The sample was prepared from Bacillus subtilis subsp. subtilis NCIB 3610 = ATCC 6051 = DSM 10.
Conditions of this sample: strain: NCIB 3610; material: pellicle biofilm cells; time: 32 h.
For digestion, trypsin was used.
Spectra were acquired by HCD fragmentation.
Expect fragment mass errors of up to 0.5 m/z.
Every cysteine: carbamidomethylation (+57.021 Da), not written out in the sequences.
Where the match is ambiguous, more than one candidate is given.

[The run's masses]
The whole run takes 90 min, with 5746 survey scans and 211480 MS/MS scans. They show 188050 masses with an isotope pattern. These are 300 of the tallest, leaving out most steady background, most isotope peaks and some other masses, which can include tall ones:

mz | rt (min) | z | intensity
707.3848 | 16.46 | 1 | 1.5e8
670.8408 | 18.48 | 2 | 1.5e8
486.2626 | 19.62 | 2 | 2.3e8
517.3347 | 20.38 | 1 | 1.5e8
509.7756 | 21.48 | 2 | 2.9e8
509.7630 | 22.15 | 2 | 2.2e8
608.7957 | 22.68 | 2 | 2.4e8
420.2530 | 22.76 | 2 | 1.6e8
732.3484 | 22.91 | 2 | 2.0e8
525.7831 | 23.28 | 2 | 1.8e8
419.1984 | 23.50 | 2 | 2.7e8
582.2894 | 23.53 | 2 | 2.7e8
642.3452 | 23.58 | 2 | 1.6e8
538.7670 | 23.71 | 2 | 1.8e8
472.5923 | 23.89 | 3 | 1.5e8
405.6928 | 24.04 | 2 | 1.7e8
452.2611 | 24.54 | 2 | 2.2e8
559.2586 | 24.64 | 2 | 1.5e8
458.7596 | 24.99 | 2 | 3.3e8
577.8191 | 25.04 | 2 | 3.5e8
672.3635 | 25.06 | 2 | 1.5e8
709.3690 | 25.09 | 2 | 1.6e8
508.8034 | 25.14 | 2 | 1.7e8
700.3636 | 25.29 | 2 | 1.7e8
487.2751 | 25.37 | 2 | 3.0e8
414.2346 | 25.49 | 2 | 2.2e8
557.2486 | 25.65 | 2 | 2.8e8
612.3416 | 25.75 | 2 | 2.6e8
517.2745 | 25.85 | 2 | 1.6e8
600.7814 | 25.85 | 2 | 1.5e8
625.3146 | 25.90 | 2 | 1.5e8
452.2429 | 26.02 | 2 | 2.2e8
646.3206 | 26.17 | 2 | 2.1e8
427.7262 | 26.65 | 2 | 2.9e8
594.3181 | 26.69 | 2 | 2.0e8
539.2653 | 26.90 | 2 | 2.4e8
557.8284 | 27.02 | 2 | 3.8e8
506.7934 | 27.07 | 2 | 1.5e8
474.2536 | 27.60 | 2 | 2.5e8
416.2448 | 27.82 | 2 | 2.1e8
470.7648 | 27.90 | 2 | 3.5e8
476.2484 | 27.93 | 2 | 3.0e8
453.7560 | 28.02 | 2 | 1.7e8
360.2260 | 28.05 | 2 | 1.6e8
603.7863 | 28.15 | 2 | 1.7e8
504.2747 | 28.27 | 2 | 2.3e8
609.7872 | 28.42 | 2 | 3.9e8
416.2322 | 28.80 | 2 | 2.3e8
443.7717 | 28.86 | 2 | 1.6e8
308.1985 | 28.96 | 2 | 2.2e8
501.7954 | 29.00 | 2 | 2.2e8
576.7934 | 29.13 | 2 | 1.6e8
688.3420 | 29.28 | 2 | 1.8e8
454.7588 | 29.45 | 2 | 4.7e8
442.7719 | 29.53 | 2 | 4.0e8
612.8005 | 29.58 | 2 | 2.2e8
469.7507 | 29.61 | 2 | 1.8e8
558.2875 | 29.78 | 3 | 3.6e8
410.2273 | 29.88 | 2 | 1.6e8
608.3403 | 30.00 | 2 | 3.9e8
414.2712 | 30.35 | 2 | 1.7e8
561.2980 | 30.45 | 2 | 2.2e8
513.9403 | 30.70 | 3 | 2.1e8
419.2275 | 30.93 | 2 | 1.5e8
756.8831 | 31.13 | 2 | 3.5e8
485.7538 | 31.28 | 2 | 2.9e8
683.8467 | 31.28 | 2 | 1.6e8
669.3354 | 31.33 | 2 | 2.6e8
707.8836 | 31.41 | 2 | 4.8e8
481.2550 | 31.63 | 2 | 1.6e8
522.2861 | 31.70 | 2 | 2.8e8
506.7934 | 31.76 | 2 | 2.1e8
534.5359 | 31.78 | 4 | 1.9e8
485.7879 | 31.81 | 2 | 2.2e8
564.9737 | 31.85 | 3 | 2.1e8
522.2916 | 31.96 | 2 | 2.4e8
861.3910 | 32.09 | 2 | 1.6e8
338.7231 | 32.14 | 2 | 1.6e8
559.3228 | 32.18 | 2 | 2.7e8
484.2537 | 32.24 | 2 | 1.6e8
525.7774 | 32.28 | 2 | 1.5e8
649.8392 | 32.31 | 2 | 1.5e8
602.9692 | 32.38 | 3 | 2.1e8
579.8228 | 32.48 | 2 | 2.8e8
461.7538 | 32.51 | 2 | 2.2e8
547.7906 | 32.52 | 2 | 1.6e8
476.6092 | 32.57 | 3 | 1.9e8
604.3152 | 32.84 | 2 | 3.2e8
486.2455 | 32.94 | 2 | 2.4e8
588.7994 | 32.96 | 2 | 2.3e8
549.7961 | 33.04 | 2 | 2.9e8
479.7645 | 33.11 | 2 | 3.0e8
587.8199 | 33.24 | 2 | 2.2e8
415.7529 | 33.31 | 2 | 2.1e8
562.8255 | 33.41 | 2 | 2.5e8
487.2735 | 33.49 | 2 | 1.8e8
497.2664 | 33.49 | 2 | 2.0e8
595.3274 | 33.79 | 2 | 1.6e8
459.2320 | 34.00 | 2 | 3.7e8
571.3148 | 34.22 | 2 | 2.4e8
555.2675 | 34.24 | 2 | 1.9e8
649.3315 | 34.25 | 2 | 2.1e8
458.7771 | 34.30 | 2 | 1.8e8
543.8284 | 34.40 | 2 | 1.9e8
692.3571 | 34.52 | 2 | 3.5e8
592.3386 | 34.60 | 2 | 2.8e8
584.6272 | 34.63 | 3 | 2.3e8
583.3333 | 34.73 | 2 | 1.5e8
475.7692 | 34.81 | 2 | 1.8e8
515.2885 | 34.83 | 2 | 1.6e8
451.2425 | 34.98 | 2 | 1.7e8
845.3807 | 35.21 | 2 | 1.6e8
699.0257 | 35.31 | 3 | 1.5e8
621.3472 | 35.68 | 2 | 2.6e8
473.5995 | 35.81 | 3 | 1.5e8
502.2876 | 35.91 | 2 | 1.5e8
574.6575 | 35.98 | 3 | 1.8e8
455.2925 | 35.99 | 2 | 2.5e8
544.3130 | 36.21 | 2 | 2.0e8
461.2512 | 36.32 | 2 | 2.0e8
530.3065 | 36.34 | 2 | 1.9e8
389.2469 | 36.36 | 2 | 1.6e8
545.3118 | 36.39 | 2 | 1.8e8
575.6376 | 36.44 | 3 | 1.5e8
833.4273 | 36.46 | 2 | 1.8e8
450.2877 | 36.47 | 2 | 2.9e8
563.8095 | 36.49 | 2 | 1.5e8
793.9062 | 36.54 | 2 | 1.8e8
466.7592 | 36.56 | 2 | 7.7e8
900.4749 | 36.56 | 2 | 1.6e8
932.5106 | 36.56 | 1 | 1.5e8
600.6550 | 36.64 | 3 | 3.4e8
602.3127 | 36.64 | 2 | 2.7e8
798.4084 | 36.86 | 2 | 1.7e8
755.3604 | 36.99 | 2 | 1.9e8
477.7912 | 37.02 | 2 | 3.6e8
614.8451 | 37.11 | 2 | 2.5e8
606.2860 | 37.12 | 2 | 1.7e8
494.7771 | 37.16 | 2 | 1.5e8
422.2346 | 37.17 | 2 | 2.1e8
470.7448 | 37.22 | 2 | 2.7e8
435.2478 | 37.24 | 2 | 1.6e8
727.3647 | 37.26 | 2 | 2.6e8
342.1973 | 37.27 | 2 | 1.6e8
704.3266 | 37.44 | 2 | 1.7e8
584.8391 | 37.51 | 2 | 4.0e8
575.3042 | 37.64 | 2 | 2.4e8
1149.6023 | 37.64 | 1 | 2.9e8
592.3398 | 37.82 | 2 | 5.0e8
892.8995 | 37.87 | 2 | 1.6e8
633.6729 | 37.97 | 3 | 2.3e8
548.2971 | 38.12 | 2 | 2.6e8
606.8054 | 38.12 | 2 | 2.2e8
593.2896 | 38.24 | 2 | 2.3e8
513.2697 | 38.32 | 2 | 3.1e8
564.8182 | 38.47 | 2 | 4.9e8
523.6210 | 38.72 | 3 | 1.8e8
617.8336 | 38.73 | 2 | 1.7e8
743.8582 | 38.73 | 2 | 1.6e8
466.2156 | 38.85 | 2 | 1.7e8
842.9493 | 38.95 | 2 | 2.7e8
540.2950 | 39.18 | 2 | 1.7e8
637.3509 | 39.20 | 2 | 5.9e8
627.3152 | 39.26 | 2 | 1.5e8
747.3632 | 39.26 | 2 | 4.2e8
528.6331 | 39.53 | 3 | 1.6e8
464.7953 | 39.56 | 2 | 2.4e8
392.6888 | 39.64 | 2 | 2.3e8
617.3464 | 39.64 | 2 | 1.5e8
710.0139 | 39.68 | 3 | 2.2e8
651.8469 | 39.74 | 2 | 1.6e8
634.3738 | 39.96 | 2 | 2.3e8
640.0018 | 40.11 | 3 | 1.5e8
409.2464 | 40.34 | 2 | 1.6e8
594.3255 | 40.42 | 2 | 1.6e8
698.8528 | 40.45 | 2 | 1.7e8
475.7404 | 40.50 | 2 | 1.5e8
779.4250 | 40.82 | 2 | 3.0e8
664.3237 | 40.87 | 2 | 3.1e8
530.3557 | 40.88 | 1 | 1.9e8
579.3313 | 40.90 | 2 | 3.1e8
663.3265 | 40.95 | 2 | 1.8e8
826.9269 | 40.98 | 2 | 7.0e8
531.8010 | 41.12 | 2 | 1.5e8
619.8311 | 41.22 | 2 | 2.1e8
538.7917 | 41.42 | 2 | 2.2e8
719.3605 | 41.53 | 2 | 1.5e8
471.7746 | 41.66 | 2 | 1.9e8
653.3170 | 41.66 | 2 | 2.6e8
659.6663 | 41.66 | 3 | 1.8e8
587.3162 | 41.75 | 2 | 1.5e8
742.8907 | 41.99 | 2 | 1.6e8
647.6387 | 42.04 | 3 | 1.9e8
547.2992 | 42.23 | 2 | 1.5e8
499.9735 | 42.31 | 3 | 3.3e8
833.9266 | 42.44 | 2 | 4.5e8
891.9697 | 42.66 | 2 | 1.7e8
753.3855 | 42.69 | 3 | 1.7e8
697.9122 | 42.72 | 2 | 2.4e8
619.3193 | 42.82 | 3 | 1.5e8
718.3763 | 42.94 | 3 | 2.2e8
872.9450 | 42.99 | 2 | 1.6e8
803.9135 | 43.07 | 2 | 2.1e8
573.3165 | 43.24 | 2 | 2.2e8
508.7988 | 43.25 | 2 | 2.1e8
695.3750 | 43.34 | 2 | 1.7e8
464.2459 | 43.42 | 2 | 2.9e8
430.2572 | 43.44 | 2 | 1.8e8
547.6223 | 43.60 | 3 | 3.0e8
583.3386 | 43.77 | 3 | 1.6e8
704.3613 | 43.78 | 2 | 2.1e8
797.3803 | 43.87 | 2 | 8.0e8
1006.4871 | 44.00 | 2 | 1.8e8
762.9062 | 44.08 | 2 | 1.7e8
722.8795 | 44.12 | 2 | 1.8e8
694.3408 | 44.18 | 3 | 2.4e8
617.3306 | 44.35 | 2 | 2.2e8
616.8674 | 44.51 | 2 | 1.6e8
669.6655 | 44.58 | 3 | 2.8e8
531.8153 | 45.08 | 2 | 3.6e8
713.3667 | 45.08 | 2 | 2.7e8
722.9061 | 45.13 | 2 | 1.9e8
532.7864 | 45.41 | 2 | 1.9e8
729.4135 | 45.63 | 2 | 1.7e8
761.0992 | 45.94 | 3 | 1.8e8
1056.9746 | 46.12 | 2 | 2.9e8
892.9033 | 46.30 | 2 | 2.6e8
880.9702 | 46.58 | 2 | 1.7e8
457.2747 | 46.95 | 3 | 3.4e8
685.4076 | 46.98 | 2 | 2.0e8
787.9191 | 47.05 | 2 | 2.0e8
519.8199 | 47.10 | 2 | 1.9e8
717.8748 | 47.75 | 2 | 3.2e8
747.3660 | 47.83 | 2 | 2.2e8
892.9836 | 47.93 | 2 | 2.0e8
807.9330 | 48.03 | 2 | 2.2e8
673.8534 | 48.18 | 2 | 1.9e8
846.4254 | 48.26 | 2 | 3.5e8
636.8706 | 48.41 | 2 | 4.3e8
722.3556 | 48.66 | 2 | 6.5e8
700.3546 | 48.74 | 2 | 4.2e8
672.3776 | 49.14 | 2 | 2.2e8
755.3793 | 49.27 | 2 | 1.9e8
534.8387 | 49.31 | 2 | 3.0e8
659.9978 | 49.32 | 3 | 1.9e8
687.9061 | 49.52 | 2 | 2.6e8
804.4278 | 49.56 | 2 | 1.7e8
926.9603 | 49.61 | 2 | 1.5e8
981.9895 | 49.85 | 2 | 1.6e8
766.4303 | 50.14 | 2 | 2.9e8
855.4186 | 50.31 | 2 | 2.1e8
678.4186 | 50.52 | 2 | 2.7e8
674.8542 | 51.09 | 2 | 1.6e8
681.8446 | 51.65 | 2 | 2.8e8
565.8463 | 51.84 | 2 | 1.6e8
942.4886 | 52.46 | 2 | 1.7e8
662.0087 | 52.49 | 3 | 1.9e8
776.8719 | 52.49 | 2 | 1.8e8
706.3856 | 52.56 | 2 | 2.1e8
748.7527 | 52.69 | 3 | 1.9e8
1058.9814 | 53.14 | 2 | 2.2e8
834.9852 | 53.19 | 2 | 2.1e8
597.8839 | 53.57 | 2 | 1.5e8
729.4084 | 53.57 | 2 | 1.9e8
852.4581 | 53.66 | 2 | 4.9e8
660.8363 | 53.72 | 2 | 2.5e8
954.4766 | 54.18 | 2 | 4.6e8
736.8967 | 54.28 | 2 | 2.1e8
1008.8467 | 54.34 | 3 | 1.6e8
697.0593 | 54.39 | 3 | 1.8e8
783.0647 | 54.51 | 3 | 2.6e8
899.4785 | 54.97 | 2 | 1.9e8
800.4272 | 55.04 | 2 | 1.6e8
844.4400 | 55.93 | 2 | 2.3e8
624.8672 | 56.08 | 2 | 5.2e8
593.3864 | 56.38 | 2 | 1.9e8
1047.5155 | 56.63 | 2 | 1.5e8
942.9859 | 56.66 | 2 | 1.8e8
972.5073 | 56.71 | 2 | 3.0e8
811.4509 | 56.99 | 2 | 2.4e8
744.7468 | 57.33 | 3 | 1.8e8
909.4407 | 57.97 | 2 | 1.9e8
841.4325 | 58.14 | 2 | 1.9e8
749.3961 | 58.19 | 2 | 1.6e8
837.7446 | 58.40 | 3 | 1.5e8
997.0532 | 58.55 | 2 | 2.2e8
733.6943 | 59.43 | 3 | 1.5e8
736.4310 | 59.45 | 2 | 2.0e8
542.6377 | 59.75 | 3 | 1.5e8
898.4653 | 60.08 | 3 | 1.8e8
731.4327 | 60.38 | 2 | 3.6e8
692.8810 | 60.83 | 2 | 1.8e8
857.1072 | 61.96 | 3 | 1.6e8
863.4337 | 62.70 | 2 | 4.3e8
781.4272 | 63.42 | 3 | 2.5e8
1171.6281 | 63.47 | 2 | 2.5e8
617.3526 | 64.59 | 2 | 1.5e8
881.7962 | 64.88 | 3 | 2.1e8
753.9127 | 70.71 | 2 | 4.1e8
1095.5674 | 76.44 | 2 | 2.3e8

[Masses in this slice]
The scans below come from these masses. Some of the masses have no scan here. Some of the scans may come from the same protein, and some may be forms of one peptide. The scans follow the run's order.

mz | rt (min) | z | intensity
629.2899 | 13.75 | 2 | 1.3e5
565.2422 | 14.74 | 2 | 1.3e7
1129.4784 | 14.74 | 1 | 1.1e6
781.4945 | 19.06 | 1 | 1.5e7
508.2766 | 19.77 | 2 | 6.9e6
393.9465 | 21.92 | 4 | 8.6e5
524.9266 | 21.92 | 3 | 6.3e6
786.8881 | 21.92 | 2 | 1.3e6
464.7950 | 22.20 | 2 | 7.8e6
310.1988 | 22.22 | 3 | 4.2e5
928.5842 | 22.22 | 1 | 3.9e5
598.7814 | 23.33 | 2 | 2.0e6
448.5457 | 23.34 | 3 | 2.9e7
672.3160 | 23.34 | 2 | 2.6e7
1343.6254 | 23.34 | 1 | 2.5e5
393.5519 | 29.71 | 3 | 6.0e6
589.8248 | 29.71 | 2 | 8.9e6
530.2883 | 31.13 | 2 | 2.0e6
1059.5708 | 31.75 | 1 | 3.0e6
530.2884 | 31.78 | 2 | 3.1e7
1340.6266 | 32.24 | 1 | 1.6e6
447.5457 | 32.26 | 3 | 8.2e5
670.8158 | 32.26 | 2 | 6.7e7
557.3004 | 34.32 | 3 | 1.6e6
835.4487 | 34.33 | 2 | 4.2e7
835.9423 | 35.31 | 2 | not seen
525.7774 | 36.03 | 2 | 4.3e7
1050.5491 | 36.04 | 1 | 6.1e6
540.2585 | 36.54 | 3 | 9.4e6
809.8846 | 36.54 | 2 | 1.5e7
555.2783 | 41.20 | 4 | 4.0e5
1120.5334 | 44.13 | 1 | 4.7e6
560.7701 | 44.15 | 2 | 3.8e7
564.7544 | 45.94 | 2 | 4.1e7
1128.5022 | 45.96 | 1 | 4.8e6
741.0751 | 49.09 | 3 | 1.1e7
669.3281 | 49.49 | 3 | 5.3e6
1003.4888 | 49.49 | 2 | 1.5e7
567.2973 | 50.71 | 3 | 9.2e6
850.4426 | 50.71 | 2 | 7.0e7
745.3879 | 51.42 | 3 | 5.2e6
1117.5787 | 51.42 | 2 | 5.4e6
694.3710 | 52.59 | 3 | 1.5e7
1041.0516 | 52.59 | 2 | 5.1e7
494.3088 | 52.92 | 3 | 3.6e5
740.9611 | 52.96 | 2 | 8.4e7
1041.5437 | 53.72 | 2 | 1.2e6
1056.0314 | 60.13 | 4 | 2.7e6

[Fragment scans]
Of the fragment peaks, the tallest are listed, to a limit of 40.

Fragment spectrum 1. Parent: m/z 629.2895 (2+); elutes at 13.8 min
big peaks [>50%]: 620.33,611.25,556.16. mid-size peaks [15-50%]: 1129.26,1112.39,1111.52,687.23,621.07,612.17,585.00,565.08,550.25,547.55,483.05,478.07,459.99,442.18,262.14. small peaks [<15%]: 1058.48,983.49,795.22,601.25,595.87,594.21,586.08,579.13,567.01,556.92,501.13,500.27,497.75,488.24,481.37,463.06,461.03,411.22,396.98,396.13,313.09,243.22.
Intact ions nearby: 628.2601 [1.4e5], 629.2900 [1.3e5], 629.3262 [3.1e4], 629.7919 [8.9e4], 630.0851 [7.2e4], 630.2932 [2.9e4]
Peak labels: 620.33 = precursor-H2O^2, 556.16 = b11^2 or y11-H2O^2, 621.07 = precursor-NH3^2, 262.14 = y2, 1111.52 = b11, 550.25 = y6, 1129.26 = y11, 1112.39 = b11 M+1, 687.23 = y7, 442.18 = b4, 313.09 = b3, 795.22 = b7, 463.06 = y5, 1058.48 = y10
Call: KALEEHSSGGDQ [99%]
From: Putative aliphatic sulfonates-binding protein (ssuA, P40400)

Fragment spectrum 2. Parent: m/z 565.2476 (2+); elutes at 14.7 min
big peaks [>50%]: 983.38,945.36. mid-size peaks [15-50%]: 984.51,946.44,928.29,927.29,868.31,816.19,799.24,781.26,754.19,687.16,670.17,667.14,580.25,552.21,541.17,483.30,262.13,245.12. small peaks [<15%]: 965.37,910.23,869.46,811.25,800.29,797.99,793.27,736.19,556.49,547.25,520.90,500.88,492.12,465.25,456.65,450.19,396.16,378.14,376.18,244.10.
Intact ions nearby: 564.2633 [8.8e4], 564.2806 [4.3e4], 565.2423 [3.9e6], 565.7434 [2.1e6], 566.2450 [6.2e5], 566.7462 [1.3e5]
Against scan 1, the neutral mass is about 128.08 Da lighter. Shared peaks include that scan's y2 and y7. Moved by the same mass: that scan's b7 to 667.14 (b6 here), b11 to 983.38 (b10 here).
Peak labels: 983.38 = b10, 945.36 = y9, 799.24 = y8-NH3, 984.51 = b10 M+1, 262.13 = y2, 868.31 = b9, 580.25 = b5, 927.29 = y9-H2O, 667.14 = b6, 816.19 = y8, 946.44 = y9 M+1, 670.17 = y7-NH3, 687.16 = y7, 754.19 = b7, 965.37 = b10-H2O, 869.46 = b9 M+1, 556.49 = precursor-H2O^2, 736.19 = b7-H2O, 811.25 = b8, 244.10 = y2-H2O, 800.29 = y8-NH3 M+1, 376.18 = y4, 793.27 = b8-H2O
Call: ALEEHSSGGDQ [90%]
From: Putative aliphatic sulfonates-binding protein (ssuA, P40400)

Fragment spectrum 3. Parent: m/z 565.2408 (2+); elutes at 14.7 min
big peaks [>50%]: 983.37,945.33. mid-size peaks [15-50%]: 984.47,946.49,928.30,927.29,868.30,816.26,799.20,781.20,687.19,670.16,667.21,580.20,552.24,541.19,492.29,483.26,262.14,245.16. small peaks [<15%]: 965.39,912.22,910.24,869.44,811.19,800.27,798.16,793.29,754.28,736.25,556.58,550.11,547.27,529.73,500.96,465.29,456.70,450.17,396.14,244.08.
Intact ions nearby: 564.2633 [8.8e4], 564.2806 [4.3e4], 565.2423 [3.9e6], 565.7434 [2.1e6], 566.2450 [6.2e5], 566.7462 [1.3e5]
Same precursor as scan 2 and at about the same time. The peaks in common include that scan's b7, b8, b9, b10, y2, y7, y8 and y9.
Peak labels: 983.37 = b10, 945.33 = y9, 799.20 = y8-NH3, 262.14 = y2, 984.47 = b10 M+1, 868.30 = b9, 946.49 = y9 M+1, 580.20 = b5, 927.29 = y9-H2O, 667.21 = b6, 552.24 = a5, 816.26 = y8, 492.29 = b10^2, 670.16 = y7-NH3, 687.19 = y7, 811.19 = b8, 754.28 = b7, 965.39 = b10-H2O, 869.44 = b9 M+1, 736.25 = b7-H2O, 800.27 = y8-NH3 M+1, 793.29 = b8-H2O, 244.08 = y2-H2O, 529.73 = y10^2, 550.11 = y6
Call: ALEEHSSGGDQ [99%]
From: Putative aliphatic sulfonates-binding protein (ssuA, P40400)

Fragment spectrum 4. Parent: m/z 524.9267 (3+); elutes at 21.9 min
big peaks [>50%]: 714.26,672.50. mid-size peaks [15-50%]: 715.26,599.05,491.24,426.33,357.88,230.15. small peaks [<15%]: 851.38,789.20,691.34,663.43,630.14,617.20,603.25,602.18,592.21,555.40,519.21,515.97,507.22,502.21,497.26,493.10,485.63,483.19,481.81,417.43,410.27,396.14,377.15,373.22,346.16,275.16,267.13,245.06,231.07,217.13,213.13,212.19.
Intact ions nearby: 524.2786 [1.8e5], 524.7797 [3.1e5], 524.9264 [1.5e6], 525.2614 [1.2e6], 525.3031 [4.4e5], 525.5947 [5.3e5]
Peak labels: 672.50 = y11^2, 714.26 = y6, 599.05 = y10^2, 357.88 = y6^2 or b9^3, 491.24 = y8^2 or y12^3, 715.26 = y6 M+1, 230.15 = b2, 426.33 = y7^2, 502.21 = y4, 851.38 = y7, 617.20 = y5, 663.43 = y11-H2O^2, 592.21 = b10-NH3^2 or b10-H2O^2, 555.40 = y9^2, 481.81 = y8-H2O^2, 377.15 = b3, 373.22 = y3
Call: TKFSEEHPDEVVR [99%]
From: Putative aliphatic sulfonates-binding protein (ssuA, P40400)

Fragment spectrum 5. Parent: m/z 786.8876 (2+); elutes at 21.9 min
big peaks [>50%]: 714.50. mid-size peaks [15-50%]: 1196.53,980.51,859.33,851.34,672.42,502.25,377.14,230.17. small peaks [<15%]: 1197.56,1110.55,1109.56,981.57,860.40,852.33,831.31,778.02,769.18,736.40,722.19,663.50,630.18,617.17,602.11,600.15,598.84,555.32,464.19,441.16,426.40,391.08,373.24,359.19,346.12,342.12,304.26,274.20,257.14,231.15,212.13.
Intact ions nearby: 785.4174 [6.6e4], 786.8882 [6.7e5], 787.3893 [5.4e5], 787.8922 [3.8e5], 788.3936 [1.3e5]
The same neutral mass as scan 4, in a different charge state and at about the same time. The peaks in common include scan 4's y4, y5, y6, y7, y7^2, y9^2, y10^2 and y11^2.
Peak labels: 714.50 = y6, 672.42 = y11^2, 851.34 = y7, 1196.53 = y10, 502.25 = y4, 230.17 = b2, 980.51 = y8, 859.33 = b7, 377.14 = b3, 1197.56 = y10 M+1, 1109.56 = y9, 598.84 = y10^2, 852.33 = y7 M+1, 359.19 = b3-H2O, 212.13 = b2-H2O, 831.31 = a7, 373.24 = y3, 736.40 = y12^2, 778.02 = precursor-H2O^2, 426.40 = y7^2, 617.17 = y5, 1110.55 = y9 M+1, 860.40 = b7 M+1, 257.14 = y2-NH3, 555.32 = y9^2, 722.19 = b6, 274.20 = y2, 464.19 = b4, 981.57 = y8 M+1
Call: TKFSEEHPDEVVR [99%]
From: Putative aliphatic sulfonates-binding protein (ssuA, P40400)

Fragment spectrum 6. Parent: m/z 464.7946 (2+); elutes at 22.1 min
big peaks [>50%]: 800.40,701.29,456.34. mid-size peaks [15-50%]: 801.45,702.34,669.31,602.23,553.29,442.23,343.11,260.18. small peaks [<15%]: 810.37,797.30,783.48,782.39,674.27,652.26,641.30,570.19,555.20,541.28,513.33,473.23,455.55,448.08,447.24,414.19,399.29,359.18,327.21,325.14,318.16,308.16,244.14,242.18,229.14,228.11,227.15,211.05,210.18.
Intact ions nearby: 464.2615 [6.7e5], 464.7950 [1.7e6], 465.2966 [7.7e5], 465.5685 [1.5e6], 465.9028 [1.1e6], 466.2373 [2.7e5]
Peak labels: 701.29 = y6, 800.40 = y7, 702.34 = y6 M+1, 669.31 = b6, 260.18 = y2, 602.23 = y5, 801.45 = y7 M+1, 553.29 = b5-NH3, 473.23 = y4, 652.26 = b6-NH3, 211.05 = b2-NH3, 228.11 = b2, 570.19 = b5, 327.21 = b3, 242.18 = y2-H2O, 359.18 = y3, 210.18 = b2-H2O, 641.30 = a6
Call: KVVENVLK [99%]
From: Putative aliphatic sulfonates-binding protein (ssuA, P40400)

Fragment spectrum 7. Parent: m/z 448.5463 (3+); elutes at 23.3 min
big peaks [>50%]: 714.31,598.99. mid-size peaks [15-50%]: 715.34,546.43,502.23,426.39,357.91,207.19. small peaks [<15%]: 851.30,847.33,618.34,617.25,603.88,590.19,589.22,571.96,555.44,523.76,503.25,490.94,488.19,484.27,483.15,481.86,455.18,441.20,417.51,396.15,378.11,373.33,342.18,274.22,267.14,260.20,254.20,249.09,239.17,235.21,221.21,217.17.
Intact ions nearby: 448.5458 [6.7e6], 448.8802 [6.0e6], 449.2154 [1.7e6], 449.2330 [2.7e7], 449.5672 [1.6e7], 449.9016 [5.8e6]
Relative to scan 4, the neutral mass is about 229.14 Da lighter. Recurring here: that scan's y3, y4, y5, y6, y7, y7^2, y9^2 and y10^2.
Peak labels: 714.31 = y6, 598.99 = y10^2, 715.34 = y6 M+1, 426.39 = y7^2, 502.23 = y4, 546.43 = y9-H2O^2, 357.91 = y6^2, 617.25 = y5, 555.44 = y9^2, 490.94 = y8^2, 851.30 = y7, 373.33 = y3, 618.34 = y5 M+1, 503.25 = y4 M+1, 274.22 = y2
Call: FSEEHPDEVVR [99%]
From: Putative aliphatic sulfonates-binding protein (ssuA, P40400)

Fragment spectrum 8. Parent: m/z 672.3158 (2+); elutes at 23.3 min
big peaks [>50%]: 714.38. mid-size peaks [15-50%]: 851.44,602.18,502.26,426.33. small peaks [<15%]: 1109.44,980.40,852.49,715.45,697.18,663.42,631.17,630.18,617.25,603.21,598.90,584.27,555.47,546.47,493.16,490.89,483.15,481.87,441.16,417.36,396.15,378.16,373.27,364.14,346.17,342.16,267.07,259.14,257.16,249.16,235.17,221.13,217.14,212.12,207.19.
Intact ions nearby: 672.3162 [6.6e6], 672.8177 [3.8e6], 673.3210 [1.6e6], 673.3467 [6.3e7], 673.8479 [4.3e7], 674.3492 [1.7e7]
The same neutral mass as scan 7, in a different charge state and at about the same time. The peaks in common include that scan's y4, y5, y6, y7, y7^2, y8^2, y9^2 and y10^2.
Peak labels: 714.38 = y6, 502.26 = y4, 426.33 = y7^2, 602.18 = a5, 851.44 = y7, 715.45 = y6 M+1, 630.18 = b5, 598.90 = y10^2, 346.17 = b3-H2O, 217.14 = b2-H2O, 663.42 = precursor-H2O^2, 235.17 = b2, 207.19 = a2, 980.40 = y8, 617.25 = y5, 373.27 = y3, 852.49 = y7 M+1, 555.47 = y9^2, 1109.44 = y9, 490.89 = y8^2, 364.14 = b3, 493.16 = b4, 631.17 = b5 M+1, 257.16 = y2-NH3
Call: FSEEHPDEVVR [99%]
From: Putative aliphatic sulfonates-binding protein (ssuA, P40400)

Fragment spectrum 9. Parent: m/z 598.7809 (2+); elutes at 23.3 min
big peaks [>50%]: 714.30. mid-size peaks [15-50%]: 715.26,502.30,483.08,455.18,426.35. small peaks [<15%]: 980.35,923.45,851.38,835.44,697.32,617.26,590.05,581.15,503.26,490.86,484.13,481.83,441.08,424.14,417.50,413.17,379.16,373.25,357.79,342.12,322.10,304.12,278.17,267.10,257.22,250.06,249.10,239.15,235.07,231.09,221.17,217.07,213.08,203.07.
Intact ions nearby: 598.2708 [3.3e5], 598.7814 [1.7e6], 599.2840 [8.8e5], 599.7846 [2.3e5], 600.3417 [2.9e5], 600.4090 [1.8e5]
Relative to scan 8, this peptide measures about 147.07 Da lighter. The two peak together, so the shorter may have broken off the longer in the ion source. The peaks in common include that scan's y3, y4, y5, y6, y7, y7^2, y8 and y8^2. Shifted by that mass: scan 8's b3 to 217.07 (b2 here), b5 to 483.08 (b4 here).
Peak labels: 714.30 = y6, 715.26 = y6 M+1, 502.30 = y4, 426.35 = y7^2, 483.08 = b4, 455.18 = a4, 217.07 = b2, 851.38 = y7, 617.26 = y5, 490.86 = y8^2, 357.79 = y6^2, 373.25 = y3, 980.35 = y8, 484.13 = b4 M+1, 697.32 = y6-NH3, 503.26 = y4 M+1, 923.45 = b8
Call: SEEHPDEVVR [99%]
From: Putative aliphatic sulfonates-binding protein (ssuA, P40400)

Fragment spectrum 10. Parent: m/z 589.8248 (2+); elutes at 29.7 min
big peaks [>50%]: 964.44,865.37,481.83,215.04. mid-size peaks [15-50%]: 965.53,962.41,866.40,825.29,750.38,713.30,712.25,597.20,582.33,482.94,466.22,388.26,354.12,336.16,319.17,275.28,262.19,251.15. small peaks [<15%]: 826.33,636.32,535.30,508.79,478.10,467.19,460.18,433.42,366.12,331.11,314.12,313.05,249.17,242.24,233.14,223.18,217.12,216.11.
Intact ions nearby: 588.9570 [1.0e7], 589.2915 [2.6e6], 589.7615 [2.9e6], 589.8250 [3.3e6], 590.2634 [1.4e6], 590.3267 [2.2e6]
Peak labels: 215.04 = b2, 964.44 = y8, 865.37 = y7, 275.28 = y2, 319.17 = y5^2, 965.53 = y8 M+1, 750.38 = y6, 866.40 = y7 M+1, 388.26 = y3, 433.42 = y7^2, 636.32 = y5, 535.30 = y4, 314.12 = b3
Call: DVVDNTFIKK [99%]
From: Putative aliphatic sulfonates-binding protein (ssuA, P40400)

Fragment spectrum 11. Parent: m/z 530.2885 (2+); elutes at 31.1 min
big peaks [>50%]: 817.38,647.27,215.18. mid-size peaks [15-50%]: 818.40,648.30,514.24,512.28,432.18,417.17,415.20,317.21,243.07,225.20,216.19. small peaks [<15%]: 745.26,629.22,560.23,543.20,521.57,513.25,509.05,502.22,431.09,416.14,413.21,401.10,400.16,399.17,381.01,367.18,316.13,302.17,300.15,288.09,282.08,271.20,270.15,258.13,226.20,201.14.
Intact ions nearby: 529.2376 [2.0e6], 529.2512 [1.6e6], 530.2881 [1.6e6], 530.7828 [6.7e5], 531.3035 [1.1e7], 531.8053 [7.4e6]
Peak labels: 215.18 = a2, 647.27 = y6, 817.38 = y8, 432.18 = y4, 317.21 = y3, 243.07 = b2, 818.40 = y8 M+1, 648.30 = y6 M+1, 415.20 = y4-NH3, 543.20 = y5-NH3, 300.15 = b3, 560.23 = y5, 282.08 = b3-H2O, 413.21 = b4
Call: EIGLSQDGLK [99%]
From: Putative aliphatic sulfonates-binding protein (ssuA, P40400)

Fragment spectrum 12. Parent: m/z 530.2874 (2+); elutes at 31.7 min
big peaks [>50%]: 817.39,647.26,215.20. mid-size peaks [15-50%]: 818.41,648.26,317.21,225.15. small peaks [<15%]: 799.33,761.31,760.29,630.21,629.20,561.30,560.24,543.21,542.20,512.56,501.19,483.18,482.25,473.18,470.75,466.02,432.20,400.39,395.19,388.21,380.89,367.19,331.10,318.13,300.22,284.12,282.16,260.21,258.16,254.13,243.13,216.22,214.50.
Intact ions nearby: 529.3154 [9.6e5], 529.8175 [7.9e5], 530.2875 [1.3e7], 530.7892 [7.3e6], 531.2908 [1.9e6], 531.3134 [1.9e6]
The same precursor as scan 11. The peaks in common include that scan's b2, y3, y4, y5, y6 and y8.
Peak labels: 647.26 = y6, 817.39 = y8, 215.20 = a2, 317.21 = y3, 818.41 = y8 M+1, 648.26 = y6 M+1, 225.15 = b2-H2O, 432.20 = y4, 560.24 = y5, 760.29 = y7, 243.13 = b2, 543.21 = y5-NH3, 282.16 = b3-H2O, 630.21 = y6-NH3, 629.20 = y6-H2O, 482.25 = b5-H2O, 799.33 = y8-H2O, 542.20 = y5-H2O, 395.19 = b4-H2O, 260.21 = y2, 761.31 = y7 M+1, 561.30 = y5 M+1
Call: EIGLSQDGLK [99%]
From: Putative aliphatic sulfonates-binding protein (ssuA, P40400)

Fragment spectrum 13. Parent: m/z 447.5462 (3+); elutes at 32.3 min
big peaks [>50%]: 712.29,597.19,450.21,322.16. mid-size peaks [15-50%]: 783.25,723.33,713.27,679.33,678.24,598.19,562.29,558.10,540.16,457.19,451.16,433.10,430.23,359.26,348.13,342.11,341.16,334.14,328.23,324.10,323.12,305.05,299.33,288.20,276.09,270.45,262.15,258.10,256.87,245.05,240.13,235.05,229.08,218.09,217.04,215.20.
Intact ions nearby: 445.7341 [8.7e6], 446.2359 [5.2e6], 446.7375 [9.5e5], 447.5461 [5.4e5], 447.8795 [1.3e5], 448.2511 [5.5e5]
Peak labels: 450.21 = y3, 712.29 = y5, 597.19 = y4, 322.16 = y2, 598.19 = y4 M+1, 713.27 = y5 M+1, 328.23 = b3, 540.16 = b5-H2O, 451.16 = y3 M+1, 457.19 = b4, 558.10 = b5, 783.25 = y6, 299.33 = y4^2, 305.05 = y2-NH3
Call: AQQETADFQFR [99%]
From: Putative aliphatic sulfonates-binding protein (ssuA, P40400)

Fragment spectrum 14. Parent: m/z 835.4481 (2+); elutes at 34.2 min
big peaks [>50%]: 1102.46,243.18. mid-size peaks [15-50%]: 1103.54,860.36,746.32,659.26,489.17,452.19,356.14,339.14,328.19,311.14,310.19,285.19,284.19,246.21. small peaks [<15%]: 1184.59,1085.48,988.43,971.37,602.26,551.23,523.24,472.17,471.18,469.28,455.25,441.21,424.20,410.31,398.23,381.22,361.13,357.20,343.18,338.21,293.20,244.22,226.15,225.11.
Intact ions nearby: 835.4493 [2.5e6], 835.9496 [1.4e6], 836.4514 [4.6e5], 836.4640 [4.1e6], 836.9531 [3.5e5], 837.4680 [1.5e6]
Peak labels: 243.18 = b3, 1102.46 = y10, 356.14 = b4, 489.17 = y4, 328.19 = a4, 860.36 = y8, 1103.54 = y10 M+1, 746.32 = y7, 339.14 = b4-NH3, 452.19 = b5-NH3, 246.21 = y2, 659.26 = y6, 361.13 = y3, 472.17 = y4-NH3, 441.21 = a5, 988.43 = y9, 469.28 = b5, 225.11 = b3-H2O, 338.21 = b4-H2O, 1085.48 = y10-NH3, 551.23 = b6-NH3, 971.37 = y9-NH3, 471.18 = y4-H2O, 357.20 = b4 M+1, 343.18 = y3-H2O, 1184.59 = y11-NH3, 602.26 = y5
Call: ANGILVNQNSGIQDVK [99%]
From: Putative aliphatic sulfonates-binding protein (ssuA, P40400)

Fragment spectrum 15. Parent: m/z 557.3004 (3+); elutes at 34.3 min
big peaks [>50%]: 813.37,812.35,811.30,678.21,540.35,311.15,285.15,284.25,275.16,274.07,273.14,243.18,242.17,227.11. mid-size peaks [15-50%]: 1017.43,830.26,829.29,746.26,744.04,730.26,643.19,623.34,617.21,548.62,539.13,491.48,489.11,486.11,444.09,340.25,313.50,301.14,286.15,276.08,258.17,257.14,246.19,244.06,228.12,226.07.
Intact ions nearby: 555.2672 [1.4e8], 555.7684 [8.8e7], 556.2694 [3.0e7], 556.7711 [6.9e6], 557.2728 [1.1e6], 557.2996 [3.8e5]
The same neutral mass as scan 14, at another charge and at about the same time. Shared peaks include scan 14's b3, y2, y4 and y7.
Peak labels: 243.18 = b3, 746.26 = y7, 246.19 = y2, 489.11 = y4
Call: ANGILVNQNSGIQDVK [90%]
From: Putative aliphatic sulfonates-binding protein (ssuA, P40400)

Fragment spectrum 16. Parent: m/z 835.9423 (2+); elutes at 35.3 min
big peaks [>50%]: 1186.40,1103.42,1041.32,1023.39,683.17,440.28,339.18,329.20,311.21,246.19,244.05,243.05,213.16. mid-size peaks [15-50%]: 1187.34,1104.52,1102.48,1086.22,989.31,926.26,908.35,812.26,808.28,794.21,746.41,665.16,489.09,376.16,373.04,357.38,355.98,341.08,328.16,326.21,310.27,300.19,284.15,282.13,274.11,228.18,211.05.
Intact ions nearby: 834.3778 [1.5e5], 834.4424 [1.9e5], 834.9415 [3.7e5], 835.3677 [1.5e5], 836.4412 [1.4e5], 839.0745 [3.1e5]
Peak labels: 243.05 = b3, 246.19 = y2, 339.18 = b4-NH3, 1103.42 = y10, 746.41 = y7, 489.09 = y4, 355.98 = b4, 1104.52 = y10 M+1, 665.16 = b7-NH3, 228.18 = y2-H2O, 989.31 = y9
Call: ANGILVNQN(+0.98)SGIQDVK [40%] / AN(+0.98)GILVNQNSGIQDVK [20%] / ANGILVNQ(+0.98)NSGIQDVK [15%] / ANGILVN(+0.98)QNSGIQDVK [5%]
From: Putative aliphatic sulfonates-binding protein (ssuA, P40400)

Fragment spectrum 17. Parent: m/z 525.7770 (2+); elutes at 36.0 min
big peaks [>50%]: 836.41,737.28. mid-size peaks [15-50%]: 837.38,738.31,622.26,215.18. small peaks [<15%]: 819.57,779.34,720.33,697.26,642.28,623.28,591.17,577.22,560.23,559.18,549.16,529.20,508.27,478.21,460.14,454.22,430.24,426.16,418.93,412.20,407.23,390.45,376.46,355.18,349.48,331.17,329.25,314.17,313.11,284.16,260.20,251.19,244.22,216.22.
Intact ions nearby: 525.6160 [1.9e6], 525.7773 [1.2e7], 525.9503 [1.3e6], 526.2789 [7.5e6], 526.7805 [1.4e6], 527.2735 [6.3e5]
Against scan 10, this peptide measures about 128.10 Da lighter. Shared peaks include scan 10's b2 and b3. Shifted by that mass: that scan's y3 to 260.20 (y2 here), y4 to 407.23 (y3 here), y5 to 508.27 (y4 here), y6 to 622.26 (y5 here), y7 to 737.28 (y6 here).
Peak labels: 836.41 = y7, 737.28 = y6, 215.18 = b2, 837.38 = y7 M+1, 622.26 = y5, 738.31 = y6 M+1, 407.23 = y3, 260.20 = y2, 508.27 = y4, 623.28 = y5 M+1, 720.33 = y6-NH3, 314.17 = b3
Call: DVVDNTFIK [99%]
From: Putative aliphatic sulfonates-binding protein (ssuA, P40400)

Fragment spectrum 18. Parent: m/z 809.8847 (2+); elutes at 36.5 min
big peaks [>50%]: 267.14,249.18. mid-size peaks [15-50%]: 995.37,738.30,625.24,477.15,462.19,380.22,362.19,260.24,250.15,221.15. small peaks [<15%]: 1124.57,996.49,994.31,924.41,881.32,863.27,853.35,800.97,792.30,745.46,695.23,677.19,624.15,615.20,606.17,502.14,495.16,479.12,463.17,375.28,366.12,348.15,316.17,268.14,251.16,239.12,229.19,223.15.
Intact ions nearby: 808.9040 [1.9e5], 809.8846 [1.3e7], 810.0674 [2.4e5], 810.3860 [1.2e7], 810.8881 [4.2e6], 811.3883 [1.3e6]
Peak labels: 267.14 = b2, 249.18 = b2-H2O, 380.22 = b3, 260.24 = y2, 462.19 = y4, 477.15 = b4-H2O, 625.24 = y5, 738.30 = y6, 362.19 = b3-H2O, 995.37 = y9, 924.41 = y8, 606.17 = b5-H2O, 881.32 = b8, 863.27 = b8-H2O, 1124.57 = y10, 745.46 = y13^2, 239.12 = a2, 495.16 = b4, 375.28 = y3, 853.35 = y7, 677.19 = b6-H2O, 800.97 = precursor-H2O^2, 994.31 = b9, 695.23 = b6, 624.15 = b5, 463.17 = y4 M+1, 996.49 = y9 M+1
Call: EHLDEAADLYSDIK [99%]
From: Putative aliphatic sulfonates-binding protein (ssuA, P40400)

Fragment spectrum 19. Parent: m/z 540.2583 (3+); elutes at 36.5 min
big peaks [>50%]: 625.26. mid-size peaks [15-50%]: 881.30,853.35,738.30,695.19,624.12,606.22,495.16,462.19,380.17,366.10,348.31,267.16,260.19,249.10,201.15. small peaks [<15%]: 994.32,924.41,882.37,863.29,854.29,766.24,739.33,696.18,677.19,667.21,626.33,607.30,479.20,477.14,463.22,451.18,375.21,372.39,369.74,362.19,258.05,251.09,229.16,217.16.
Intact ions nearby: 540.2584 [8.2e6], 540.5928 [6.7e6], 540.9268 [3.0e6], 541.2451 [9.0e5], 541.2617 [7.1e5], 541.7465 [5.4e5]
The same neutral mass as scan 18, in a different charge state and at about the same time. Recurring here: scan 18's b9, y2, y3, y4, y5, y6, y7 and y8.
Peak labels: 625.26 = y5, 695.19 = b6, 260.19 = y2, 462.19 = y4, 881.30 = b8, 624.12 = b5, 853.35 = y7, 249.10 = b2-H2O, 267.16 = b2, 738.30 = y6, 380.17 = b3, 348.31 = b6^2, 495.16 = b4, 606.22 = b5-H2O, 477.14 = b4-H2O, 696.18 = b6 M+1, 766.24 = b7, 882.37 = b8 M+1, 677.19 = b6-H2O or y12^2, 626.33 = y5 M+1, 375.21 = y3, 863.29 = b8-H2O, 854.29 = y7 M+1, 362.19 = b3-H2O, 667.21 = a6, 739.33 = y6 M+1, 924.41 = y8, 369.74 = y6^2, 994.32 = b9
Call: EHLDEAADLYSDIK [99%]
From: Putative aliphatic sulfonates-binding protein (ssuA, P40400)

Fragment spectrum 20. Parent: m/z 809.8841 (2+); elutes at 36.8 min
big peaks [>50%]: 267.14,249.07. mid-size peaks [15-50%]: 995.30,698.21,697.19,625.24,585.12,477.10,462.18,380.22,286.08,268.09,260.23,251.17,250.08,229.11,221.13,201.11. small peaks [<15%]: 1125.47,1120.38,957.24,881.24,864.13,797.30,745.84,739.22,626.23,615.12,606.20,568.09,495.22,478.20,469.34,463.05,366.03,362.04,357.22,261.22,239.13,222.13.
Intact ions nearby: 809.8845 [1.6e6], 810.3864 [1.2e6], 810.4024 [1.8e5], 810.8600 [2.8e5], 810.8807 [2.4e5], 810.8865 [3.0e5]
The same neutral mass as scan 19, in a different charge state and at about the same time. Recurring here: that scan's b2, b3, b4, b8, y2, y4 and y5.
Peak labels: 267.14 = b2, 249.07 = b2-H2O, 380.22 = b3, 260.23 = y2, 462.18 = y4, 995.30 = y9, 625.24 = y5, 477.10 = b4-H2O, 362.04 = b3-H2O, 357.22 = y3-H2O, 495.22 = b4, 239.13 = a2, 881.24 = b8, 606.20 = b5-H2O
Call: EHLDEAADLYSDIK [99%]
From: Putative aliphatic sulfonates-binding protein (ssuA, P40400)

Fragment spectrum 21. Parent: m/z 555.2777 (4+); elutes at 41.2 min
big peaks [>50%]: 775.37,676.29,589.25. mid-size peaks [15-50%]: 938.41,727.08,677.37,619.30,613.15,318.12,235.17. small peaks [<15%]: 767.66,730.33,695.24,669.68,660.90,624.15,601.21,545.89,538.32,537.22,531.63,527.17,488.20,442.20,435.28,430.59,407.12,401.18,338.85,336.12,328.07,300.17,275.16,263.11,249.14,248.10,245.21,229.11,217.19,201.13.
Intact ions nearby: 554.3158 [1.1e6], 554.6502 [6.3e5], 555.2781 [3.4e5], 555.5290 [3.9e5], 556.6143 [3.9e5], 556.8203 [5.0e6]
Compared with scan 19, this peptide measures about 599.33 Da heavier. The peaks in common include that scan's b5 and b6. Shifted by that mass, divided by the ion's charge: scan 19's y6^2 to 669.68 (y11^2 here).
Peak labels: 613.15 = y10^2, 727.08 = y12^2, 669.68 = y11^2, 695.24 = b6, 531.63 = y9^2, 249.14 = b2-H2O, 275.16 = y2, 248.10 = b4^2, 624.15 = b5, 488.20 = y8^2
Call: EHLDEAADLYSDIKDLDKK [99%]
From: Putative aliphatic sulfonates-binding protein (ssuA, P40400)

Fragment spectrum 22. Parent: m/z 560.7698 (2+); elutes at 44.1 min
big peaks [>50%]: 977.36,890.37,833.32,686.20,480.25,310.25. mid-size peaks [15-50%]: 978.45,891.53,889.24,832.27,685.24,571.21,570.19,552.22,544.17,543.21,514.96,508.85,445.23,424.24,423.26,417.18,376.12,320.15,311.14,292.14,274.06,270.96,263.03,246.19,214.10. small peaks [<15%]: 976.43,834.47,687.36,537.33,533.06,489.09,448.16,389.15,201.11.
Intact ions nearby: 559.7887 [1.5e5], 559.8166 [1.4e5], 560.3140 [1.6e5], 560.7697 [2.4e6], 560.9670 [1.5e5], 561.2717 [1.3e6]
Peak labels: 310.25 = y2, 685.24 = y5, 214.10 = b3-H2O, 570.19 = y4, 889.24 = y7, 423.26 = y3, 832.27 = y6, 445.23 = y7^2, 270.96 = b4-H2O, 292.14 = y2-H2O, 533.06 = b6-H2O, 976.43 = y8
Call: GSSGFDFLYK [99%]
From: Putative aliphatic sulfonates-binding protein (ssuA, P40400)

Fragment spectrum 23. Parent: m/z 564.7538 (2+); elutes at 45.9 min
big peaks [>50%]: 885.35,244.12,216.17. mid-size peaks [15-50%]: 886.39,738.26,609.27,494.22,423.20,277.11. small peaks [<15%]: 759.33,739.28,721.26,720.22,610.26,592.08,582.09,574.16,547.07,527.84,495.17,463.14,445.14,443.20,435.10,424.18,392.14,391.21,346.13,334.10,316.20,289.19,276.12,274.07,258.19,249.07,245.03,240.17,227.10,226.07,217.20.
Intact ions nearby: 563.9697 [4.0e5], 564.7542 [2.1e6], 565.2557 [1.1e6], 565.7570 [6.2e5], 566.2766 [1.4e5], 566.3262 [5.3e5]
Peak labels: 885.35 = y7, 244.12 = b2, 216.17 = a2, 886.39 = y7 M+1, 738.26 = y6, 609.27 = y5, 494.22 = y4, 423.20 = y3, 276.12 = y2, 739.28 = y6 M+1, 610.26 = y5 M+1, 258.19 = y2-H2O, 720.22 = y6-H2O, 443.20 = y7^2, 391.21 = b3, 226.07 = b2-H2O, 495.17 = y4 M+1, 424.18 = y3 M+1
Call: GWFEDAFEK [99%]
From: Putative aliphatic sulfonates-binding protein (ssuA, P40400)

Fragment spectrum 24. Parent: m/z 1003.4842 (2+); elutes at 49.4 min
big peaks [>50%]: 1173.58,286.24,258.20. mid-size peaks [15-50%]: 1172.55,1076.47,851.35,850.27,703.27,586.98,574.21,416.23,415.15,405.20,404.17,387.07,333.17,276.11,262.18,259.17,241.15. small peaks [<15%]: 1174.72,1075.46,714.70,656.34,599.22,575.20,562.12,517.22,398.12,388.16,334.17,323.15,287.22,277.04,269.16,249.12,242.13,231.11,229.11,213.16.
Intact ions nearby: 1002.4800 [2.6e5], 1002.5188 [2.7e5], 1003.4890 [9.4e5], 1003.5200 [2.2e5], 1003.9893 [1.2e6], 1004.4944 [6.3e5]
Peak labels: 258.20 = a2, 286.24 = b2, 415.15 = b3, 1172.55 = y11, 574.21 = y6, 404.17 = y4, 333.17 = y3, 262.18 = y2, 586.98 = y11^2, 387.07 = a3 or y4-NH3, 703.27 = y7, 416.23 = b3 M+1, 850.27 = y8, 398.12 = b3-NH3, 575.20 = y6 M+1, 1075.46 = y10, 517.22 = y5, 562.12 = b4
Call: WVEFQSGPPQFEGLAADK [99%]
From: Putative aliphatic sulfonates-binding protein (ssuA, P40400)

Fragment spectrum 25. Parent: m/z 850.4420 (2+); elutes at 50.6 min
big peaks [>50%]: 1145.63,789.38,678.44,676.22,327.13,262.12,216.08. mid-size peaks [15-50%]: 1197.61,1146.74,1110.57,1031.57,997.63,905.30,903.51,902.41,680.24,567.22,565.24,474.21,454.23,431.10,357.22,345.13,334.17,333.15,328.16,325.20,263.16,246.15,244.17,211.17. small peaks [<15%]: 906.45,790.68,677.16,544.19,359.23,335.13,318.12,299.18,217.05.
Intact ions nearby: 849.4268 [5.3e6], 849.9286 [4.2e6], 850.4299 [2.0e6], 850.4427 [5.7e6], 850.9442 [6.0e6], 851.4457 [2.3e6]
Peak labels: 216.08 = b2, 789.38 = y7, 678.44 = y12^2, 676.22 = y6, 1145.63 = y10, 327.13 = b3-H2O, 902.41 = y8, 345.13 = b3, 1031.57 = y9, 246.15 = y2, 474.21 = y4, 1146.74 = y10 M+1, 903.51 = y8 M+1, 359.23 = y3, 677.16 = y6 M+1
Call: NTEPLNEIISDDIVK [99%]
From: Putative aliphatic sulfonates-binding protein (ssuA, P40400)

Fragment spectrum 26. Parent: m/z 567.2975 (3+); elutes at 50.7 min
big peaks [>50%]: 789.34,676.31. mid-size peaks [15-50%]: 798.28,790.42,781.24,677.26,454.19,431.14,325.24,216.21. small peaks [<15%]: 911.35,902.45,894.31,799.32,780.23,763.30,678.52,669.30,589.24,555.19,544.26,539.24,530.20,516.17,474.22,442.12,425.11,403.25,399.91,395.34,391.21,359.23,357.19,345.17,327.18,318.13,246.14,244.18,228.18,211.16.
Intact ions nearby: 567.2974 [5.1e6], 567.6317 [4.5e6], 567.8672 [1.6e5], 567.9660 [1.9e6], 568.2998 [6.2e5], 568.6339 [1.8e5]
The same neutral mass as scan 25, at another charge and at about the same time. Recurring here: scan 25's b3, y2, y3, y4, y6, y7, y8 and y12^2.
Peak labels: 789.34 = y7, 676.31 = y6, 798.28 = b7, 790.42 = y7 M+1, 677.26 = y6 M+1, 781.24 = b7-NH3, 246.14 = y2, 902.45 = y8, 669.30 = b6, 589.24 = y5, 799.32 = b7 M+1, 474.22 = y4, 395.34 = y7^2, 678.52 = y12^2, 399.91 = b7^2, 425.11 = b4-NH3, 555.19 = b5, 442.12 = b4, 516.17 = y9^2, 911.35 = b8, 345.17 = b3, 359.23 = y3, 228.18 = y2-H2O
Call: NTEPLNEIISDDIVK [99%]
From: Putative aliphatic sulfonates-binding protein (ssuA, P40400)

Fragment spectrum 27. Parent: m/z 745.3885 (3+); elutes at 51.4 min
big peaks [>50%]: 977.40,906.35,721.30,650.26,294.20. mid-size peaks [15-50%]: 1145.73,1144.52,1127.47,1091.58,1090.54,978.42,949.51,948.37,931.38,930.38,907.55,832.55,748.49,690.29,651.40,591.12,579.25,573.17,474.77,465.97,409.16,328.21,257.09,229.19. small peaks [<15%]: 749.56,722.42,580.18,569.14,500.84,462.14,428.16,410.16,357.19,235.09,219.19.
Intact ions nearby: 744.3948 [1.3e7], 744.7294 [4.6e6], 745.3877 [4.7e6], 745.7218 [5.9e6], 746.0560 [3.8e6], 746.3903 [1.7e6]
Peak labels: 906.35 = y9, 721.30 = y7, 977.40 = y10, 650.26 = y6, 294.20 = y2, 579.25 = y5, 409.16 = y3, 907.55 = y9 M+1, 1144.52 = b11, 1090.54 = y11, 690.29 = b6, 948.37 = b9, 978.42 = y10 M+1, 229.19 = b2, 748.49 = b15-H2O^2, 1127.47 = b11-NH3, 591.12 = b5, 651.40 = y6 M+1, 573.17 = b5-H2O or b11^2, 949.51 = b9 M+1, 474.77 = b9^2, 930.38 = b9-H2O or y19^2, 1091.58 = y11 M+1, 722.42 = y7 M+1, 410.16 = y3 M+1, 580.18 = y5 M+1
Call: LDFSQVGNSPVIAGQAAGIDFK [99%]
From: Putative aliphatic sulfonates-binding protein (ssuA, P40400)

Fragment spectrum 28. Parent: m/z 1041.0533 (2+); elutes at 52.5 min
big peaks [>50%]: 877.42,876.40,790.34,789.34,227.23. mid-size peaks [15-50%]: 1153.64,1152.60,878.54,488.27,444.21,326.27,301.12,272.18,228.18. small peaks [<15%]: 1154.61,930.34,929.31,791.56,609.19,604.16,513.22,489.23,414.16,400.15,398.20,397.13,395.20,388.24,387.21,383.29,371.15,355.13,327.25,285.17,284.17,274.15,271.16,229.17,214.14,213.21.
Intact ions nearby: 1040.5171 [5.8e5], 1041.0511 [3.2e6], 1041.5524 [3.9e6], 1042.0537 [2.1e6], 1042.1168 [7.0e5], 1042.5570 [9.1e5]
Peak labels: 227.23 = b2, 789.34 = y7, 876.40 = y8, 1152.60 = y10, 488.27 = y4, 326.27 = b3, 274.15 = y2, 387.21 = y3, 609.19 = b6-NH3, 929.31 = b9, 489.23 = y4 M+1
Call: ILVNGESTDLYSPGFTLVR [90%]
From: Putative aliphatic sulfonates-binding protein (ssuA, P40400)

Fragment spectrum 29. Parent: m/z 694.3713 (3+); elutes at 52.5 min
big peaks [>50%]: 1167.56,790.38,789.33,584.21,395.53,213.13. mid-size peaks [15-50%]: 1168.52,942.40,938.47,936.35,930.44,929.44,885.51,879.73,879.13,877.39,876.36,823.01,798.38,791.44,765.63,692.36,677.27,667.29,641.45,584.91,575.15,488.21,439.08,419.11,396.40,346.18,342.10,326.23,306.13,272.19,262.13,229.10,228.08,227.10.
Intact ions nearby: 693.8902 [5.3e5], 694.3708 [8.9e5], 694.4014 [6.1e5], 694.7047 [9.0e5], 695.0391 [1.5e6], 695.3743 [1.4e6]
The same neutral mass as scan 28, in a different charge state and at about the same time. The peaks in common include that scan's b2, b3, b9, y4, y7 and y8.
Peak labels: 789.33 = y7, 227.10 = b2, 876.36 = y8, 692.36 = y6, 326.23 = b3, 439.08 = y8^2, 488.21 = y4, 929.44 = b9
Call: ILVNGESTDLYSPGFTLVR [90%]
From: Putative aliphatic sulfonates-binding protein (ssuA, P40400)

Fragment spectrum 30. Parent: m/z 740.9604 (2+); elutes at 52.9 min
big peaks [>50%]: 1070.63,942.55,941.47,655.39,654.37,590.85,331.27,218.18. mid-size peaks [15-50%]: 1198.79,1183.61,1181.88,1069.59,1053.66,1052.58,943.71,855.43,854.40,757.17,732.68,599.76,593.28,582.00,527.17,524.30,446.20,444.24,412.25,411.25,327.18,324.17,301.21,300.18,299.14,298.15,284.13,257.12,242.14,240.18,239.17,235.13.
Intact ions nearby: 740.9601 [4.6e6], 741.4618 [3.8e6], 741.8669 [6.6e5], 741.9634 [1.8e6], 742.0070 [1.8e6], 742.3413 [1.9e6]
Peak labels: 218.18 = y2, 654.37 = y6, 941.47 = y9, 331.27 = y3, 412.25 = b4, 284.13 = b3, 854.40 = y8, 444.24 = y4, 1069.59 = y10, 1052.58 = y10-NH3, 599.76 = y11^2
Call: IGIQQSLSPLLIAK [99%]
From: Putative aliphatic sulfonates-binding protein (ssuA, P40400)

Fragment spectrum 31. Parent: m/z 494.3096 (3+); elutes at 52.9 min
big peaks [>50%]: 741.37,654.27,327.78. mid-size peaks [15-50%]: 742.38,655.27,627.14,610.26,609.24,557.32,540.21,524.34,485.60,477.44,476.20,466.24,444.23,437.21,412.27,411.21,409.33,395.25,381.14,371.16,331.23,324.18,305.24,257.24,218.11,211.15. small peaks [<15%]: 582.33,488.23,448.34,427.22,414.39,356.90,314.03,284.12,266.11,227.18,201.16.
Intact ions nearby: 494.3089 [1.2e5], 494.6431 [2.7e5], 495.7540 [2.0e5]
The same neutral mass as scan 30, in a different charge state and at about the same time. Shared peaks include that scan's b3, y2, y3, y4 and y6.
Peak labels: 654.27 = y6, 327.78 = y6^2, 741.37 = y7, 609.24 = b6-H2O, 627.14 = b6, 655.27 = y6 M+1, 331.23 = y3, 444.23 = y4, 742.38 = y7 M+1, 557.32 = y5, 218.11 = y2, 371.16 = y7^2 or b7^2, 540.21 = b5, 284.12 = b3, 266.11 = b3-H2O, 414.39 = b8^2, 427.22 = y4-NH3, 488.23 = precursor-H2O^3
Call: IGIQQSLSPLLIAK [99%]
From: Putative aliphatic sulfonates-binding protein (ssuA, P40400)

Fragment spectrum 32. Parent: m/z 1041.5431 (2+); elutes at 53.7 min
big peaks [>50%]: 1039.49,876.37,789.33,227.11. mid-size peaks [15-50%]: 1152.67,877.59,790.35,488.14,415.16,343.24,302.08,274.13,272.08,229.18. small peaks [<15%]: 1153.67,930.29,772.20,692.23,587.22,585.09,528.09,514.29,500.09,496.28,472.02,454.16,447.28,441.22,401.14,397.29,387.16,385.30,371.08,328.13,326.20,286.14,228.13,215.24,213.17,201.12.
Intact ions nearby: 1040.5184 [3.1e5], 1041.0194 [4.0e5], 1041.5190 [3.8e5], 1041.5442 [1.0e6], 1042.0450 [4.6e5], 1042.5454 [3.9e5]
Against scan 29, this peptide measures about 0.98 Da heavier. Shared peaks include that scan's b2, b3, y4, y6, y7 and y8.
Peak labels: 789.33 = y7, 876.37 = y8, 1039.49 = y9, 227.11 = b2, 1152.67 = y10, 790.35 = y7 M+1, 488.14 = y4, 274.13 = y2, 1153.67 = y10 M+1, 441.22 = b4, 387.16 = y3, 326.20 = b3, 930.29 = b9, 692.23 = y6
Call: ILVN(+0.98)GESTDLYSPGFTLVR [98%]
From: Putative aliphatic sulfonates-binding protein (ssuA, P40400)

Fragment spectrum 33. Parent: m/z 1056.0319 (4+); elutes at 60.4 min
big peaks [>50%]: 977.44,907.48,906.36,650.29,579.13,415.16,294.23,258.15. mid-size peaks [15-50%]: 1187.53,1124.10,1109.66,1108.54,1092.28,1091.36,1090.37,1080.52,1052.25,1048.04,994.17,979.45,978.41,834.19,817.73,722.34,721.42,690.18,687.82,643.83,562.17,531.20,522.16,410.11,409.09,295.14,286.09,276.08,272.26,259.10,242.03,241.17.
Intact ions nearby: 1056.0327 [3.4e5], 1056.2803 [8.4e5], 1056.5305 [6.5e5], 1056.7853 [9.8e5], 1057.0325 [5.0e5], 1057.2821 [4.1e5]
Compared with scan 27, the neutral mass is about 1986.95 Da heavier. The peaks in common include scan 27's y2, y3, y5, y6, y7, y9, y10 and y11.
Peak labels: 258.15 = a2, 977.44 = y10, 906.36 = y9, 294.23 = y2, 415.16 = b3, 650.29 = y6, 579.13 = y5, 286.09 = b2, 409.09 = y3, 978.41 = y10 M+1, 643.83 = y13^2, 721.42 = y7, 690.18 = b5, 562.17 = b4, 1090.37 = y11, 276.08 = y2-H2O, 1108.54 = b20^2 or y22-H2O^2, 687.82 = y14^2, 722.34 = y7 M+1, 834.19 = b7, 522.16 = y4
Call: WVEFQSGPPQFEGLAADKLDFSQVGNSPVIAGQAAGIDFK [90%]
From: Putative aliphatic sulfonates-binding protein (ssuA, P40400)

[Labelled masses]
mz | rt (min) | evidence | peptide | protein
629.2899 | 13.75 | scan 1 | KALEEHSSGGDQ | ssuA
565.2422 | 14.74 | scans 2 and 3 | ALEEHSSGGDQ | ssuA
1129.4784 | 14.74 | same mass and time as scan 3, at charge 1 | ALEEHSSGGDQ | ssuA
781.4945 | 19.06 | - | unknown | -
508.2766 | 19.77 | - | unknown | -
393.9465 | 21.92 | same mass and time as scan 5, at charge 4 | TKFSEEHPDEVVR | ssuA
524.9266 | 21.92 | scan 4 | TKFSEEHPDEVVR | ssuA
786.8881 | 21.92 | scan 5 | TKFSEEHPDEVVR | ssuA
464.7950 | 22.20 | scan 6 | KVVENVLK | ssuA
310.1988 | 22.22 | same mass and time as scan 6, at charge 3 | KVVENVLK | ssuA
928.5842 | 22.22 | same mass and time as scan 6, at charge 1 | KVVENVLK | ssuA
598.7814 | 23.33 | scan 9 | SEEHPDEVVR | ssuA
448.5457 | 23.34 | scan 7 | FSEEHPDEVVR | ssuA
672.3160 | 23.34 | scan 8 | FSEEHPDEVVR | ssuA
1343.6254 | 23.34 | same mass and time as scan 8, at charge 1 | FSEEHPDEVVR | ssuA
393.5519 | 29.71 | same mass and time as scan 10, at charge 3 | DVVDNTFIKK | ssuA
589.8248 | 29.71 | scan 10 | DVVDNTFIKK | ssuA
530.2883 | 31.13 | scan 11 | EIGLSQDGLK | ssuA
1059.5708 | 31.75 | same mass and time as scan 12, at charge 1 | EIGLSQDGLK | ssuA
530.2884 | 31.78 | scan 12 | EIGLSQDGLK | ssuA
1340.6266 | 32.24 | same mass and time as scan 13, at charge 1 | AQQETADFQFR | ssuA
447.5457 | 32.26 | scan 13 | AQQETADFQFR | ssuA
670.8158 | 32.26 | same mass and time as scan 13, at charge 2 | AQQETADFQFR | ssuA
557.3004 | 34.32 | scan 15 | ANGILVNQNSGIQDVK | ssuA
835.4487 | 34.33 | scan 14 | ANGILVNQNSGIQDVK | ssuA
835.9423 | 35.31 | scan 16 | ANGILVNQN(+0.98)SGIQDVK (site uncertain) | ssuA
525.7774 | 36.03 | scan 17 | DVVDNTFIK | ssuA
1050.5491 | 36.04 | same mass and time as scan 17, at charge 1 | DVVDNTFIK | ssuA
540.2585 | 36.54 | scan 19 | EHLDEAADLYSDIK | ssuA
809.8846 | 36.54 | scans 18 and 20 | EHLDEAADLYSDIK | ssuA
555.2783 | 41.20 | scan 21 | EHLDEAADLYSDIKDLDKK | ssuA
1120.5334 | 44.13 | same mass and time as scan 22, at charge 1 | GSSGFDFLYK | ssuA
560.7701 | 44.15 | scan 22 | GSSGFDFLYK | ssuA
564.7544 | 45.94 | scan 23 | GWFEDAFEK | ssuA
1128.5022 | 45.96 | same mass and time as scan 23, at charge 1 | GWFEDAFEK | ssuA
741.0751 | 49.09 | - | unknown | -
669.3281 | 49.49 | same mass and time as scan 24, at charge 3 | WVEFQSGPPQFEGLAADK | ssuA
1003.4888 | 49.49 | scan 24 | WVEFQSGPPQFEGLAADK | ssuA
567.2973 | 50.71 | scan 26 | NTEPLNEIISDDIVK | ssuA
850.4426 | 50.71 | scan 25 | NTEPLNEIISDDIVK | ssuA
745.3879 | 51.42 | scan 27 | LDFSQVGNSPVIAGQAAGIDFK | ssuA
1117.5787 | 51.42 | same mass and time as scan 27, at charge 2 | LDFSQVGNSPVIAGQAAGIDFK | ssuA
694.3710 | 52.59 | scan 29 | ILVNGESTDLYSPGFTLVR | ssuA
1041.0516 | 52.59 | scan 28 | ILVNGESTDLYSPGFTLVR | ssuA
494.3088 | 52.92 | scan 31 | IGIQQSLSPLLIAK | ssuA
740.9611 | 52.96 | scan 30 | IGIQQSLSPLLIAK | ssuA
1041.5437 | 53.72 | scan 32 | ILVN(+0.98)GESTDLYSPGFTLVR | ssuA
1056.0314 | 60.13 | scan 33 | WVEFQSGPPQFEGLAADKLDFSQVGNSPVIAGQAAGIDFK | ssuA

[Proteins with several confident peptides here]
- Scans 1, 2, 3, 4, 5, 6, 7, 8, 9, 10, 11, 12, 13, 14, 15, 16, 17, 18, 19, 20, 21, 22, 23, 24, 25, 26, 27, 28, 29, 30, 31, 32 and 33: 21 peptides of Putative aliphatic sulfonates-binding protein (ssuA, P40400). These scans cover residues 35-48, 51-59, 66-131, 143-152, 204-235, 249-300 and 312-332 of its 332 residues.